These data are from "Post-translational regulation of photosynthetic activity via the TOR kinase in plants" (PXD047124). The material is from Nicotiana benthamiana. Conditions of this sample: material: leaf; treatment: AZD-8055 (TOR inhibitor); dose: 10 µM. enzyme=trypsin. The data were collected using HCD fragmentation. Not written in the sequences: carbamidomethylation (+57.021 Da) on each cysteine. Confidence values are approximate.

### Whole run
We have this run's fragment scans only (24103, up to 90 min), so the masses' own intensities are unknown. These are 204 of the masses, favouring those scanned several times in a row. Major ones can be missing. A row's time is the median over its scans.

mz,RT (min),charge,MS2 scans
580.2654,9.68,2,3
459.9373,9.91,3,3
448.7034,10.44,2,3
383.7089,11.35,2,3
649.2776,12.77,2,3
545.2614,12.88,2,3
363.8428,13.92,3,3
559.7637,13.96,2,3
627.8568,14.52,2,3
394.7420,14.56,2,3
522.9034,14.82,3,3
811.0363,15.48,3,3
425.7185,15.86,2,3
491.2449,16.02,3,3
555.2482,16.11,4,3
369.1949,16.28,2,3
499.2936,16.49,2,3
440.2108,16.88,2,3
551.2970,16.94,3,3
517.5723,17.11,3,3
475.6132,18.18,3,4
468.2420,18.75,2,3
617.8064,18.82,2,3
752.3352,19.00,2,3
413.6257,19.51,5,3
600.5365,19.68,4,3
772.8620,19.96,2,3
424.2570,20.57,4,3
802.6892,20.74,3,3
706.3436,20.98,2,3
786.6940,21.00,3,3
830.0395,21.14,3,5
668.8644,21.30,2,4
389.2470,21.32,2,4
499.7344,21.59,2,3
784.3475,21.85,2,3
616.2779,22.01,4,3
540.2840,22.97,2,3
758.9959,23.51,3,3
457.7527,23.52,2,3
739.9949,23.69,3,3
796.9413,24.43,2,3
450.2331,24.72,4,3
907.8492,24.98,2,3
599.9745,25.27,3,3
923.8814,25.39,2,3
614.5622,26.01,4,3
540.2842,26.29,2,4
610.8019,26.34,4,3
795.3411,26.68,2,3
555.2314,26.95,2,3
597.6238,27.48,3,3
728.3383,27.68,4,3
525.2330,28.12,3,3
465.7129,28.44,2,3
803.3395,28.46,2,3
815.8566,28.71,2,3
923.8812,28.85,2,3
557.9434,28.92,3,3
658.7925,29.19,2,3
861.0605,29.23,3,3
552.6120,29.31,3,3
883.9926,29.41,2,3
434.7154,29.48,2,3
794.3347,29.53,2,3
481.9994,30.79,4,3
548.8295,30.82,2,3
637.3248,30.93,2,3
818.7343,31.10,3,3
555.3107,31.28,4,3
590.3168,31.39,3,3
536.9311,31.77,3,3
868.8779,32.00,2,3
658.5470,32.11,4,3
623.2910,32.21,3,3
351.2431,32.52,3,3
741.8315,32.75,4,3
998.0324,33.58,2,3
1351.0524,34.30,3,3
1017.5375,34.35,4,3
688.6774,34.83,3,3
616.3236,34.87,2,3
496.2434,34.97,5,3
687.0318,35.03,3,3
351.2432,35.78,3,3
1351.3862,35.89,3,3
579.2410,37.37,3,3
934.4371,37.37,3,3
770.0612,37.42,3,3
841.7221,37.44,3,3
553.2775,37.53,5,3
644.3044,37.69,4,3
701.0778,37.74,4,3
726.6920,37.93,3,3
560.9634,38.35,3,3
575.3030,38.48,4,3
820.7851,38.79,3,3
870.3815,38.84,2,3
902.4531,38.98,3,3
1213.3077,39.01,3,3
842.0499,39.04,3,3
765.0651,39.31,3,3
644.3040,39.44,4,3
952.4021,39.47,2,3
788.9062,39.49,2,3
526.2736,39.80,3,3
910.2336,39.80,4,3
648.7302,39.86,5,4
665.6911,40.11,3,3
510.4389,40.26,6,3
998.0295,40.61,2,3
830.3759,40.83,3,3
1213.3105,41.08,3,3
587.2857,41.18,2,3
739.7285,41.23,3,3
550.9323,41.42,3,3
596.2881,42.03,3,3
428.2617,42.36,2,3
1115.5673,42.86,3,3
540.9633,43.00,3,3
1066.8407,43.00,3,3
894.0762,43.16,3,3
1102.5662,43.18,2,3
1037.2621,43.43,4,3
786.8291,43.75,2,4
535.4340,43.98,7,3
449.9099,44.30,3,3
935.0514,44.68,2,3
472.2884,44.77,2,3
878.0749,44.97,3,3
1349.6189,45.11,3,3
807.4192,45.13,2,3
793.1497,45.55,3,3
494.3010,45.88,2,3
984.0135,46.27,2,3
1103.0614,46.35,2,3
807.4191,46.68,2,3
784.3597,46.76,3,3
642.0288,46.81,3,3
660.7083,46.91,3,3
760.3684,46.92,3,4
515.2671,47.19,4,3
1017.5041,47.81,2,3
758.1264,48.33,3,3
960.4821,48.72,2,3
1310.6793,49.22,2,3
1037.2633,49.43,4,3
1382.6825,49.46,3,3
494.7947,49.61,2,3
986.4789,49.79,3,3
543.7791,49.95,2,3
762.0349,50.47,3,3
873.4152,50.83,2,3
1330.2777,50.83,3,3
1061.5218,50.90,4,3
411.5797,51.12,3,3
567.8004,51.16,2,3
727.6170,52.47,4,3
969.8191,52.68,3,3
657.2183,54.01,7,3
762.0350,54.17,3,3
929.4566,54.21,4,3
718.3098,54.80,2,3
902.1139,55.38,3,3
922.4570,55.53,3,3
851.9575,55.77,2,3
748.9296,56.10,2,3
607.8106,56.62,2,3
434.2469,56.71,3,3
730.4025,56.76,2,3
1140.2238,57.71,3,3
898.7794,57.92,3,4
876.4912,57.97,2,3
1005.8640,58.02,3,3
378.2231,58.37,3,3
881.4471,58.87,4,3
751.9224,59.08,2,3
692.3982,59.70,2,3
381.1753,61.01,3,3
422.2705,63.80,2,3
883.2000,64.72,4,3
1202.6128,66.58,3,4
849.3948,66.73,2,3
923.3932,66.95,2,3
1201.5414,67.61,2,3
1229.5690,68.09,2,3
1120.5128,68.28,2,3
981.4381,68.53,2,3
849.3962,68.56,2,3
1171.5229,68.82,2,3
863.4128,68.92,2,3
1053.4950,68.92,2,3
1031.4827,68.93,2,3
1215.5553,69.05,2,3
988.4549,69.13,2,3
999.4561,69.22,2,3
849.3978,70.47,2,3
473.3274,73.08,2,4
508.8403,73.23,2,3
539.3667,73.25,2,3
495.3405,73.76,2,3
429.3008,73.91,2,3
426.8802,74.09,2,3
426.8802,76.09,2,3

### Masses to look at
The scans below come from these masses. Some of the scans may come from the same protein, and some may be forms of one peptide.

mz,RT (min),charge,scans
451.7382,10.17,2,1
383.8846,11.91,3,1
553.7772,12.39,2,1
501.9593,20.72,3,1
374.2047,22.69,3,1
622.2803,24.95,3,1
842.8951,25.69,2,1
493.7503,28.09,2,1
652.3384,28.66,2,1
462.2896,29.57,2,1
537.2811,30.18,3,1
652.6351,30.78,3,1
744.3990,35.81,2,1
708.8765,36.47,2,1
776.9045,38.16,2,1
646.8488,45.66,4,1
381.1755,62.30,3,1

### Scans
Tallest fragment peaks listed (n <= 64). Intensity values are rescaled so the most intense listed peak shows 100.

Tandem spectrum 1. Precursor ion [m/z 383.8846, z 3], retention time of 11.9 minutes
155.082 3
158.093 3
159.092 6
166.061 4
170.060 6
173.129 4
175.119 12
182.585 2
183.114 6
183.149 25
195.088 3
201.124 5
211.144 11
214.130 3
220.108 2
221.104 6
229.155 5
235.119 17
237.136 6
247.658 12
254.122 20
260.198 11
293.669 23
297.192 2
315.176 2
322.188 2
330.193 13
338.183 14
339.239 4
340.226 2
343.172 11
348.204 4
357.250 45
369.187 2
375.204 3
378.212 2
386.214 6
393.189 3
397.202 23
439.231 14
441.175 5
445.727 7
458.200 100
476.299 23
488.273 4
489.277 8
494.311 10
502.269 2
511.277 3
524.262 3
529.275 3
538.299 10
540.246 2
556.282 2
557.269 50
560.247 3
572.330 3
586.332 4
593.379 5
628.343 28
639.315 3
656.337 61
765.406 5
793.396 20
Assigned peaks: 260.198 is y2, 357.250 is y3, 494.311 is y4, 247.658 is y4++, 593.379 is y5, 297.192 is y5++, 214.130 is b2, 343.172 is b3, 458.200 is b4, 557.269 is b5, 656.337 is b6, 793.396 is b7, 397.202 is b7++, 445.727 is b8++, 502.269 is b9++, 339.239 is y3-H2O, 340.226 is y3-NH3, 476.299 is y4-H2O, 488.273 is y9-H2O++, 441.175 is b4-NH3, 540.246 is b5-NH3, 639.315 is b6-NH3, 315.176 is a3, 529.275 is a5, 628.343 is a6, 765.406 is a7, 378.212 is prec-NH3+++, 183.149 is internal PL-CO, 211.144 is internal PL, 235.119 is internal HP, 237.136 is internal VH, 348.204 is internal HPL
Matches: {"RGEDVVHPLK": 0.99}
Source protein: DnaJ protein homolog isoform X1 (LOC107793424, A0AC58SG24, Nicotiana tabacum)

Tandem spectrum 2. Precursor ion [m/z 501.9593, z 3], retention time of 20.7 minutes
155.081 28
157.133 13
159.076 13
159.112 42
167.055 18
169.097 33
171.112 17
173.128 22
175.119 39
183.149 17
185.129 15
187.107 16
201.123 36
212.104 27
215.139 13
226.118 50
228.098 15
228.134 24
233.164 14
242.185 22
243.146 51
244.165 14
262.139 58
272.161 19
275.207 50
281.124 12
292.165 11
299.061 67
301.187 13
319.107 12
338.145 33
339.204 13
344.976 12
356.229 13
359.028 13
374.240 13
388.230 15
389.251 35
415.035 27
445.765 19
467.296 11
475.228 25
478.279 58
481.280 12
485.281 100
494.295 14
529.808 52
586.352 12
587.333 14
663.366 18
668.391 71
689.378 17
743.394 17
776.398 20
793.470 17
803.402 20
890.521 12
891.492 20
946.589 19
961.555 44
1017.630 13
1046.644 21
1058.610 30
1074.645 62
Assigned peaks: 262.139 is y2, 272.161 is y5++, 668.391 is y14++, 478.279 is y15+++, 169.097 is b2, 226.118 is b3, 961.555 is b11, 481.280 is b11++, 1058.610 is b12, 529.808 is b12++
Matches: {"APGAGAAVRPLPALKD": 0.30, "anything else": 0.70}
Source protein: a variant or close relative of AGO1-1 (Q2LFC4, Nicotiana benthamiana), if the peptide is right

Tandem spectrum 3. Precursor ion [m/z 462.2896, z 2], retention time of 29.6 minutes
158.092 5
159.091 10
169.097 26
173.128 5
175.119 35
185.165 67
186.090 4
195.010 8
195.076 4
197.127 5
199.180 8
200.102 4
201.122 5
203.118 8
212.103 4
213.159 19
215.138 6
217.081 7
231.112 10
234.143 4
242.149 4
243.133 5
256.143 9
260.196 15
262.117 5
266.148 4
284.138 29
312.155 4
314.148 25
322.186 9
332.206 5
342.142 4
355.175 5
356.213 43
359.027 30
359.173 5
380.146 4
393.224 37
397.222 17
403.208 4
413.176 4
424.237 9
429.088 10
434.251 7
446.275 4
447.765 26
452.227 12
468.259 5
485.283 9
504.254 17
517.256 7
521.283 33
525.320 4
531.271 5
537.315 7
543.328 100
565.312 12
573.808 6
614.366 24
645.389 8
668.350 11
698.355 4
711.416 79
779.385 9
Assigned peaks: 260.196 is y2, 446.275 is y3, 543.328 is y4, 614.366 is y5, 711.416 is y6, 356.213 is y6++, 213.159 is b2, 525.320 is y4-H2O, 185.165 is a2, 266.148 is internal PAP, 355.175 is internal APW, 397.222 is internal PWL, 452.227 is internal PAPW, 468.259 is internal APWL, 565.312 is internal PAPWL, 159.091 is imm. W
Matches: {"VLPAPWLK": 0.85, "anything else": 0.15}
Source protein: AGO1-1 (Q2LFC4, Nicotiana benthamiana)

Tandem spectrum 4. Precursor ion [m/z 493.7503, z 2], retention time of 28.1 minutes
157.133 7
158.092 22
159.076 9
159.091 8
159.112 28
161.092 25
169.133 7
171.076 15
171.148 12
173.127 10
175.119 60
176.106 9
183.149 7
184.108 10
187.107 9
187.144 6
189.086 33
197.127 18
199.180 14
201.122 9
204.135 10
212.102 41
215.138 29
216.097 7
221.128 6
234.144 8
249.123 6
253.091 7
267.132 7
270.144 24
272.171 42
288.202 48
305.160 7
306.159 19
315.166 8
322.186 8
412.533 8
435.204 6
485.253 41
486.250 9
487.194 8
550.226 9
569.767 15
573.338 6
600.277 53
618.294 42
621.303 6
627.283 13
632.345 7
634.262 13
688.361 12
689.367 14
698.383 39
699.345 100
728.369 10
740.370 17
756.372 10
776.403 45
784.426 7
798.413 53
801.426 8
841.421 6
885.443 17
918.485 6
Assigned peaks: 175.119 is y1, 322.186 is y2, 485.253 is y3, 600.277 is y4, 699.345 is y5, 798.413 is y6, 885.443 is y7, 189.086 is b2, 158.092 is y1-NH3, 305.160 is y2-NH3, 171.076 is b2-H2O, 270.144 is b3-H2O, 161.092 is a2
Matches: {"TSVVDYFR": 0.99}
Source protein: a variant or close relative of AGO1-1 (Q2LFC4, Nicotiana benthamiana)

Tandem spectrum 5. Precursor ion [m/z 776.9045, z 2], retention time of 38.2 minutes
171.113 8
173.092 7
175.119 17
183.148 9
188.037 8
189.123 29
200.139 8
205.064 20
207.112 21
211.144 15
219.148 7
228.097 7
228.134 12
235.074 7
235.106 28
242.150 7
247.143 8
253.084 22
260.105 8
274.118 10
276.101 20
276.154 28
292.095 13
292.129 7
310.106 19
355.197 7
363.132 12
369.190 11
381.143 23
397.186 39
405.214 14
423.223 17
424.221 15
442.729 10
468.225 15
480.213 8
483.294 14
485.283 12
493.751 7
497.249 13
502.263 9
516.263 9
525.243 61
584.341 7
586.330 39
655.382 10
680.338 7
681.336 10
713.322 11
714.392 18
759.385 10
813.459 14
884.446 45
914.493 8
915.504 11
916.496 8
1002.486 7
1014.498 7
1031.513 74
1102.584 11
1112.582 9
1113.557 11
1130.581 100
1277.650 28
Assigned peaks: 189.123 is y2, 276.154 is y3, 423.223 is y4, 483.294 is b5, 584.341 is b6, 655.382 is b7, 884.446 is b9, 442.729 is b9++, 1031.513 is b10, 516.263 is b10++, 1130.581 is b11, 1277.650 is b12, 171.113 is y2-H2O, 405.214 is y4-H2O, 1014.498 is b10-NH3, 1112.582 is b11-H2O, 1113.557 is b11-NH3, 1102.584 is a11, 274.118 is internal FSG-H2O, 292.129 is internal FSG, 355.197 is internal PSAV
Matches: {"KPSAVTANDFVFSGL": 0.99}
Source protein: Germin-like protein (LOC104233238, A0A1U7WYB1, Nicotiana sylvestris)

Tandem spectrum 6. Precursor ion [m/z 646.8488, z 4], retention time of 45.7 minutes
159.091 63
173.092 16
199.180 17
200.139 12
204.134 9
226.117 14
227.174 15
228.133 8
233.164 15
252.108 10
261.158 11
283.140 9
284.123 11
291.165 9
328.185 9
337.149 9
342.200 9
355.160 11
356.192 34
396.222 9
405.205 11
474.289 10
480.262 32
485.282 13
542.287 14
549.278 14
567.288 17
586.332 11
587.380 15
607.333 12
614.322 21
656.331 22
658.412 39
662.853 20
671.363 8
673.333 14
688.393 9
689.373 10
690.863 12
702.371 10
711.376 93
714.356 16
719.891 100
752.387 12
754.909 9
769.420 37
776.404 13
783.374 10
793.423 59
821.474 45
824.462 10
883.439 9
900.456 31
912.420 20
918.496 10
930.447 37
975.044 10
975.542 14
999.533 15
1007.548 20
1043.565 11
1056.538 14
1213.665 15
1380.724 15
Assigned peaks: 204.134 is y2, 291.165 is y3, 405.205 is y4, 793.423 is y7, 1043.565 is y9, 1213.665 is y11, 607.333 is y11++, 671.363 is y12++, 719.891 is y13++, 480.262 is y13+++, 228.133 is b2, 656.331 is b6, 769.420 is b7, 900.456 is b8, 999.533 is b9, 662.853 is y12-NH3++, 711.376 is y13-NH3++, 752.387 is b7-NH3, 883.439 is b8-NH3, 200.139 is a2, 199.180 is internal LL-CO, 226.117 is internal PQ, 227.174 is internal LL, 283.140 is internal PQG, 356.192 is internal QIN, 396.222 is internal PQGL
Matches: {"NLKQGDIMVFPQGLLHFQINSGK": 0.99}
Source protein: Germin-like protein (LOC104233238, A0A1U7WYB1, Nicotiana sylvestris)

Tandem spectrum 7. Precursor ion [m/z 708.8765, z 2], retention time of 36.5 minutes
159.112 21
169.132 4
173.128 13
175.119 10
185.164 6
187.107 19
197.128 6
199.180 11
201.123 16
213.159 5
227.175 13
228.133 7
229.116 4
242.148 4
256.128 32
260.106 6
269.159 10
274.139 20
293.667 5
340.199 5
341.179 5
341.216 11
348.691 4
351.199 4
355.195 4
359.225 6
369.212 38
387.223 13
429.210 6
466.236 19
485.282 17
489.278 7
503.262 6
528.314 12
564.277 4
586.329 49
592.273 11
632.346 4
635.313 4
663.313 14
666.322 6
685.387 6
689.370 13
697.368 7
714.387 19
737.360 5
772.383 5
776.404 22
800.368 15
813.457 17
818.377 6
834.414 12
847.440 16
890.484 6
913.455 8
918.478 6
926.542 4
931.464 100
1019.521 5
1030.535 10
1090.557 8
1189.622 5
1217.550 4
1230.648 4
Assigned peaks: 269.159 is y2, 340.199 is y3, 503.262 is y4, 666.322 is y5, 737.360 is y6, 834.414 is y7, 931.464 is y8, 466.236 is y8++, 1030.535 is y9, 1230.648 is y11, 187.107 is b2, 274.139 is b3, 387.223 is b4, 256.128 is b3-H2O, 369.212 is b4-H2O, 159.112 is a2, 359.225 is a4, 169.132 is internal VP-CO, 173.128 is internal SI-CO, 185.164 is internal IV-CO, 197.128 is internal VP, 201.123 is internal SI, 213.159 is internal IV, 429.210 is internal PPAY, 592.273 is internal PPAYY, 663.313 is internal PPAYYA
Matches: {"SVSIVPPAYYAHL": 0.99}
Source protein: AGO1-1 (Q2LFC4, Nicotiana benthamiana)

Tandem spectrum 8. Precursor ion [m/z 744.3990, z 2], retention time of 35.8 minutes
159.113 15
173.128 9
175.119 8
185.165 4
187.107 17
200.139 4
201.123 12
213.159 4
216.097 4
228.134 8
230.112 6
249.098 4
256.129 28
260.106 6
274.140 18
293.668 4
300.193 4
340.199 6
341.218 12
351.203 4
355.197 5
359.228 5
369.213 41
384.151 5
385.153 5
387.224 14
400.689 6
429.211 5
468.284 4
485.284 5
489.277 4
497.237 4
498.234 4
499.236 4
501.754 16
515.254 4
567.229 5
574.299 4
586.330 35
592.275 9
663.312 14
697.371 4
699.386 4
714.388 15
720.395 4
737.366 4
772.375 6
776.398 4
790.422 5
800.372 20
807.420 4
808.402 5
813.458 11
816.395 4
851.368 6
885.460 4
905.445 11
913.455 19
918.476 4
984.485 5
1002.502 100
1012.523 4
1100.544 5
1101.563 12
Compared with scan 7, this peptide measures about 71.05 Da heavier. Shared peaks include scan 7's b2, b3 and b4. Shifted by that mass: that scan's y2 to 340.199 (y3 here), y4 to 574.299 (y5 here), y5 to 737.366 (y6 here), y6 to 808.402 (y7 here), y7 to 905.445 (y8 here).
Assigned peaks: 340.199 is y3, 574.299 is y5, 737.366 is y6, 808.402 is y7, 905.445 is y8, 1002.502 is y9, 501.754 is y9++, 1101.563 is y10, 187.107 is b2, 274.140 is b3, 387.224 is b4, 256.129 is b3-H2O, 369.213 is b4-H2O, 468.284 is b5-H2O, 159.113 is a2, 359.228 is a4, 173.128 is internal SI-CO, 185.165 is internal IV-CO, 201.123 is internal SI, 213.159 is internal IV, 300.193 is internal VSI, 429.211 is internal PPAY, 592.275 is internal PPAYY, 663.312 is internal PPAYYA
Matches: {"SVSIVPPAYYAHLA": 0.99}
Source protein: AGO1-1 (Q2LFC4, Nicotiana benthamiana)

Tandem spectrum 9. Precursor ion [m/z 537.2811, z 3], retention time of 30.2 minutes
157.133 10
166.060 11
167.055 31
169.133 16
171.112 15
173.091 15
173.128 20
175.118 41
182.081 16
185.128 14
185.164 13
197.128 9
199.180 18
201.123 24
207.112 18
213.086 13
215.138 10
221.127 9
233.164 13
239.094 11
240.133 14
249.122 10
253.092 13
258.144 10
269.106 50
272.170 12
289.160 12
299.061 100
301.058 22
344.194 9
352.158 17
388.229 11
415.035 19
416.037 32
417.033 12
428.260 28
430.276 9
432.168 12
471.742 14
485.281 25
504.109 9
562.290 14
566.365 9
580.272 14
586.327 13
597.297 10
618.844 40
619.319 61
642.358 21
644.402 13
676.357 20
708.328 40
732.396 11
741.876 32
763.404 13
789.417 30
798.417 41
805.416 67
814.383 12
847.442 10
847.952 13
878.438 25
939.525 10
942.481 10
Assigned peaks: 175.118 is y1, 289.160 is y3, 388.229 is y4, 562.290 is y6, 619.319 is y7, 732.396 is y8, 789.417 is y9, 253.092 is b2, 352.158 is b3, 580.272 is b5, 708.328 is b6, 878.438 is b8, 805.416 is prec++, 240.133 is internal LGS-H2O, 258.144 is internal LGS
Matches: {"DHVLDQLGLGSSVGGR": 0.99}
Source protein: Protein transport protein SEC23 (LOC104245199, A0A1U7YII8, Nicotiana sylvestris)

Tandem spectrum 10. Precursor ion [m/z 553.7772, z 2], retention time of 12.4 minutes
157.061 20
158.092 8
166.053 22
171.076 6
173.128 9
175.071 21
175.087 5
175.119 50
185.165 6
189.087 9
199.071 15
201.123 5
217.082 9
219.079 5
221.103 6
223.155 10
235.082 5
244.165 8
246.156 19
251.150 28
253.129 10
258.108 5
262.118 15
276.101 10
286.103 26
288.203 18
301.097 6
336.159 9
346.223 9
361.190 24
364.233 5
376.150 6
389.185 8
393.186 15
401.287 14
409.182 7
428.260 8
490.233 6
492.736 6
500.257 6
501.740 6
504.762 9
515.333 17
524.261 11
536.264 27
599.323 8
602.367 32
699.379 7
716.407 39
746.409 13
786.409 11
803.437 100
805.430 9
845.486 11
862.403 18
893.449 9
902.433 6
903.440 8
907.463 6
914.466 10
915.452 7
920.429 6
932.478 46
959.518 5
Assigned peaks: 175.119 is y1, 288.203 is y2, 401.287 is y3, 515.333 is y4, 602.367 is y5, 716.407 is y6, 803.437 is y7, 932.478 is y8, 175.071 is b2, 158.092 is y1-NH3, 699.379 is y6-NH3, 786.409 is y7-NH3, 914.466 is y8-H2O, 915.452 is y8-NH3, 501.740 is y9-NH3++, 157.061 is b2-H2O, 286.103 is b3-H2O, 189.087 is internal SE-CO, 199.071 is internal SE-H2O, 217.082 is internal SE
Matches: {"SSESNSNLIR": 0.99}
Source protein: 3-isopropylmalate dehydrogenase, chloroplastic (LOC104234078, A0A1U7XHC8, Nicotiana sylvestris)

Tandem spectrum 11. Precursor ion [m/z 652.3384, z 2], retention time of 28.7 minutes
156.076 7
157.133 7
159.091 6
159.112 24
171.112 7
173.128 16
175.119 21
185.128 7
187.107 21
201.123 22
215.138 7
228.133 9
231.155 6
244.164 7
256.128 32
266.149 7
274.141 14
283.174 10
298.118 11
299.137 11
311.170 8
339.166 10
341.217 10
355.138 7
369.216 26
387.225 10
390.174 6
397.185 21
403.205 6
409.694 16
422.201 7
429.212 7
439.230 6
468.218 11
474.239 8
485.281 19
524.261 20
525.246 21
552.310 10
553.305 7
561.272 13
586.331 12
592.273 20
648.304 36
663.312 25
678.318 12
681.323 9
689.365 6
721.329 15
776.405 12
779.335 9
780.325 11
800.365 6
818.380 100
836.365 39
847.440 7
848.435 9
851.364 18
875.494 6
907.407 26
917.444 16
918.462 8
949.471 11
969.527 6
Compared with scan 7, the neutral mass is about 113.08 Da lighter. The peaks in common include scan 7's b2, b3 and b4. Shifted by that mass, divided by the ion's charge: that scan's y7 to 721.329 (y6 here), y8 to 818.380 (y7 here), y8++ to 409.694 (y7++ here), y9 to 917.444 (y8 here).
Assigned peaks: 156.076 is y1, 390.174 is y3, 721.329 is y6, 818.380 is y7, 409.694 is y7++, 917.444 is y8, 187.107 is b2, 274.141 is b3, 387.225 is b4, 256.128 is b3-H2O, 369.216 is b4-H2O, 159.112 is a2, 266.149 is internal PPA, 429.212 is internal PPAY, 592.273 is internal PPAYY, 663.312 is internal PPAYYA
Matches: {"SVSIVPPAYYAH": 0.99}
Source protein: AGO1-1 (Q2LFC4, Nicotiana benthamiana)

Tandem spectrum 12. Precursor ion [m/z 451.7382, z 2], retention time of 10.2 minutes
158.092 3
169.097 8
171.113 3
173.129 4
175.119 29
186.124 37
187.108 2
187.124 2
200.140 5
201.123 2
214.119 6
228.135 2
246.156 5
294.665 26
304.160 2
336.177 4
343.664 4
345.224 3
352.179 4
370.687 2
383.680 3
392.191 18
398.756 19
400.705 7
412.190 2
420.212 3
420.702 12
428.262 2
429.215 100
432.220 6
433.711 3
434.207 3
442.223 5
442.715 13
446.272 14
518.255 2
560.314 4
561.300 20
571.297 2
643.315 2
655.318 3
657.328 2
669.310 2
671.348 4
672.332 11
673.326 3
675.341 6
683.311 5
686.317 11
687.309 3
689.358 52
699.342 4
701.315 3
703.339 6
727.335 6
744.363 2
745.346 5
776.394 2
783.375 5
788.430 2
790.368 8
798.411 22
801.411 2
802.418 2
Assigned peaks: 175.119 is y1, 246.156 is y2, 345.224 is y3, 446.272 is y4, 561.300 is y5, 689.358 is y6, 788.430 is y7, 214.119 is b2, 158.092 is y1-NH3, 428.262 is y4-H2O, 671.348 is y6-H2O, 672.332 is y6-NH3, 336.177 is y6-H2O++, 186.124 is a2
Matches: {"NVQDTVAR": 0.99}
Source protein: AGO1-1 (Q2LFC4, Nicotiana benthamiana)

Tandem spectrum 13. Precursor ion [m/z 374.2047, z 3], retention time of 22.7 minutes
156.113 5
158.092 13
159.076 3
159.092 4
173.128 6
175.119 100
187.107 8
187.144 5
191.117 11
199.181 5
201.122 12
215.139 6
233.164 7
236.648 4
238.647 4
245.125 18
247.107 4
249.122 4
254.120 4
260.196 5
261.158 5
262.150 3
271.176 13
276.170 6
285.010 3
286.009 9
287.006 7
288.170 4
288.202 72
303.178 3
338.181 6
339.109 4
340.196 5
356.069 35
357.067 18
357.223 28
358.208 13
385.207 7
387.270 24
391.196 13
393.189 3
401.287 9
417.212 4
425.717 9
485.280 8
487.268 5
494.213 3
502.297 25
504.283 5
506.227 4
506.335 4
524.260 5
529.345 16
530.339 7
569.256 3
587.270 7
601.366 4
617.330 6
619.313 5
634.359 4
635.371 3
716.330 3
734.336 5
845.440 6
Assigned peaks: 175.119 is y1, 288.202 is y2, 387.270 is y3, 502.297 is y4, 617.330 is y5, 845.440 is y7, 487.268 is y8++, 276.170 is b2, 391.196 is b3, 504.283 is b4, 619.313 is b5, 734.336 is b6, 417.212 is b7++, 158.092 is y1-NH3, 271.176 is y2-NH3, 716.330 is b6-H2O
Matches: {"FKDLDDVIR": 0.99}
Source protein: Aldehyde dehydrogenase family 2 member B7, mitochondrial (LOC107801292, A0A1S4AU40, Nicotiana tabacum)

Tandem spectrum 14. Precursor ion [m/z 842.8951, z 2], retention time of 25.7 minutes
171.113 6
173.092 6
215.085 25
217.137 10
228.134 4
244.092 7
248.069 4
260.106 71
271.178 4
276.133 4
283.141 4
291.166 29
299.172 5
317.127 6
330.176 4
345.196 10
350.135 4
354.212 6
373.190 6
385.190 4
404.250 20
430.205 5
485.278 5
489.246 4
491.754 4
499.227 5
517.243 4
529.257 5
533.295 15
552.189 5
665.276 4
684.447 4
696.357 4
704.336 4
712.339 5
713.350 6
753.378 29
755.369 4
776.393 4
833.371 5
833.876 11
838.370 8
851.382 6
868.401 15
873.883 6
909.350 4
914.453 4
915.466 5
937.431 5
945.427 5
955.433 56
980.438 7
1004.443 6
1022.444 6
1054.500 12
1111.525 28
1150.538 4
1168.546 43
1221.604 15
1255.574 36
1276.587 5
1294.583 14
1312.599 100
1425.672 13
Assigned peaks: 291.166 is y3, 404.250 is y4, 533.295 is y5, 696.357 is y6, 753.378 is y7, 868.401 is y8, 955.433 is y9, 1054.500 is y10, 1111.525 is y11, 1168.546 is y12, 1255.574 is y13, 1312.599 is y14, 1425.672 is y15, 713.350 is y15++, 260.106 is b3, 373.190 is b4, 430.205 is b5, 517.243 is b6, 851.382 is y8-NH3, 937.431 is y9-H2O, 1150.538 is y12-H2O, 1294.583 is y14-H2O, 704.336 is y15-H2O++, 499.227 is b6-H2O, 712.339 is b9-H2O, 345.196 is a4, 489.246 is a6, 171.113 is internal LG, 350.135 is internal GYE
Matches: {"GAMLGSGGVSDGYEIGSK": 0.99}
Source protein: Heterogeneous nuclear ribonucleoprotein H2-like isoform X1 (LOC107781187, A0A1S3YYS2, Nicotiana tabacum)

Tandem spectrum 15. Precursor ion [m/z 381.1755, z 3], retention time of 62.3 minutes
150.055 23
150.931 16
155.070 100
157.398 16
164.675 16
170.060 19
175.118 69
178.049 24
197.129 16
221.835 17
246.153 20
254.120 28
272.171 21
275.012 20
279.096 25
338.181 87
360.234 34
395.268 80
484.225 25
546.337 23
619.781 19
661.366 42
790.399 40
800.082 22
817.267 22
Assigned peaks: none
Matches: not identified

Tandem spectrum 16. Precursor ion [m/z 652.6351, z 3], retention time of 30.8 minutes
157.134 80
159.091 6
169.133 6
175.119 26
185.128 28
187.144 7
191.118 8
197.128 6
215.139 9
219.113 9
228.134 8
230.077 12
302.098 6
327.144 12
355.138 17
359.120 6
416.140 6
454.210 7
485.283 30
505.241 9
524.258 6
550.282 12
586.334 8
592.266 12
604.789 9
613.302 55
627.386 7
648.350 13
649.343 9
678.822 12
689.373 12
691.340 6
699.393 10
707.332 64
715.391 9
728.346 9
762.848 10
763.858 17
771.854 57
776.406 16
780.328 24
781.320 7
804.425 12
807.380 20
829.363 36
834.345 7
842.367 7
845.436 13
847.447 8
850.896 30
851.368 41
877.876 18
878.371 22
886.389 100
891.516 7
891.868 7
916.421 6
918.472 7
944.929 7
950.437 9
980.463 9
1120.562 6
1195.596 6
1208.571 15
Assigned peaks: 175.119 is y1, 550.282 is y4, 613.302 is y9++, 678.822 is y10++, 707.332 is y11++, 771.854 is y12++, 829.363 is y13++, 886.389 is y14++, 185.128 is b2, 1208.571 is y9-NH3, 604.789 is y9-NH3++, 762.848 is y12-H2O++, 877.876 is y14-NH3++, 157.134 is a2, 228.134 is internal IN, 230.077 is internal ND, 302.098 is internal DEG, 359.120 is internal NDE, 416.140 is internal NDEG, 878.371 is y14-NH3++ M+1
Matches: {"AINDEGMPMYQRPFMR": 0.99}
Source protein: DnaJ protein homolog isoform X1 (LOC107793424, A0AC58SG24, Nicotiana tabacum)

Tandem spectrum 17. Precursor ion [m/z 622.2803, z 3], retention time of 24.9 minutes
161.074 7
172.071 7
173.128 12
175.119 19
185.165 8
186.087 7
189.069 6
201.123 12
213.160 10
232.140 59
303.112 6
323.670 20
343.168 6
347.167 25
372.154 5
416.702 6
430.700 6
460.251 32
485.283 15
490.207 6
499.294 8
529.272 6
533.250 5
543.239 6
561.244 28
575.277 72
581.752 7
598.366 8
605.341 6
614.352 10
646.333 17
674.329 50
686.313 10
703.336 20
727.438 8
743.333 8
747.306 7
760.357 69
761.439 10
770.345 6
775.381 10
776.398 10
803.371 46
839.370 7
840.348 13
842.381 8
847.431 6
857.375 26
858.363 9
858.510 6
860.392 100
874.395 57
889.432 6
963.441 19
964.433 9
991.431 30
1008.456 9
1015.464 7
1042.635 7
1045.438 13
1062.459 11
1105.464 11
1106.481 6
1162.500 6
Assigned peaks: 175.119 is y1, 232.140 is y2, 347.167 is y3, 460.251 is y4, 575.277 is y5, 703.336 is y6, 760.357 is y7, 874.395 is y8, 1062.459 is y10, 490.207 is b4, 561.244 is b5, 674.329 is b6, 803.371 is b7, 860.392 is b8, 430.700 is b8++, 991.431 is b9, 1162.500 is b11, 581.752 is b11++, 686.313 is y6-NH3, 343.168 is y6-H2O++, 743.333 is y7-NH3, 857.375 is y8-NH3, 1045.438 is y10-NH3, 543.239 is b5-H2O, 842.381 is b8-H2O, 533.250 is a5, 646.333 is a6, 775.381 is a7, 963.441 is a9, 161.074 is internal GM-CO, 172.071 is internal NG, 186.087 is internal GQ, 189.069 is internal GM, 303.112 is internal GMN
Matches: {"SMRDAIEGMNGQDLDGR": 0.80, "AM(ox)RDAIEGMNGQDLDGR": 0.05}
More than one peptide fits the precursor and some of the fragments.

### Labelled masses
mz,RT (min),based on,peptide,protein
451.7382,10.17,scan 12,NVQDTVAR,AGO1-1 (Q2LFC4)
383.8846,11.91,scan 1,RGEDVVHPLK,DnaJ protein homolog isoform X1 (A0AC58SG24)
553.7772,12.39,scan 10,SSESNSNLIR,"3-isopropylmalate dehydrogenase, chloroplastic (A0A1U7XHC8)"
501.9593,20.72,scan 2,APGAGAAVRPLPALKD (only a guess),"a variant or close relative of AGO1-1 (Q2LFC4), if the peptide is right"
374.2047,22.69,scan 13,FKDLDDVIR,"Aldehyde dehydrogenase family 2 member B7, mitochondrial (A0A1S4AU40)"
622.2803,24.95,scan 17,SMRDAIEGMNGQDLDGR (uncertain),-
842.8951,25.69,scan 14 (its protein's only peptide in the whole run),GAMLGSGGVSDGYEIGSK,Heterogeneous nuclear ribonucleoprotein H2-like isoform X1 (A0A1S3YYS2) (rests on one peptide)
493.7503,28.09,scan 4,TSVVDYFR,a variant or close relative of AGO1-1 (Q2LFC4)
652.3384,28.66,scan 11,SVSIVPPAYYAH,AGO1-1 (Q2LFC4)
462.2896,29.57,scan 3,VLPAPWLK,AGO1-1 (Q2LFC4)
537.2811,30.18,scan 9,DHVLDQLGLGSSVGGR,Protein transport protein SEC23 (A0A1U7YII8)
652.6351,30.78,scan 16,AINDEGMPMYQRPFMR,DnaJ protein homolog isoform X1 (A0AC58SG24)
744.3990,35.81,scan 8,SVSIVPPAYYAHLA,AGO1-1 (Q2LFC4)
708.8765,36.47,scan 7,SVSIVPPAYYAHL,AGO1-1 (Q2LFC4)
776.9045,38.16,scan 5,KPSAVTANDFVFSGL,Germin-like protein (A0A1U7WYB1)
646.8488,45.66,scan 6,NLKQGDIMVFPQGLLHFQINSGK,Germin-like protein (A0A1U7WYB1)
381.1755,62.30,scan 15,unassigned,-

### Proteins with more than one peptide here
- Scans 1 and 16: 2 peptides of DnaJ protein homolog isoform X1 (LOC107793424, A0AC58SG24, Nicotiana tabacum). These scans cover residues 120-129 and 319-334 of its 420 residues.
- Scans 3, 4, 7, 8, 11 and 12: 6 peptides of AGO1-1 (Q2LFC4, Nicotiana benthamiana) or of its close relatives. Scan 2 may belong here too.
- Scans 5 and 6: 2 peptides of Germin-like protein (LOC104233238, A0A1U7WYB1, Nicotiana sylvestris). These scans cover residues 41-55 and 133-155 of its 210 residues.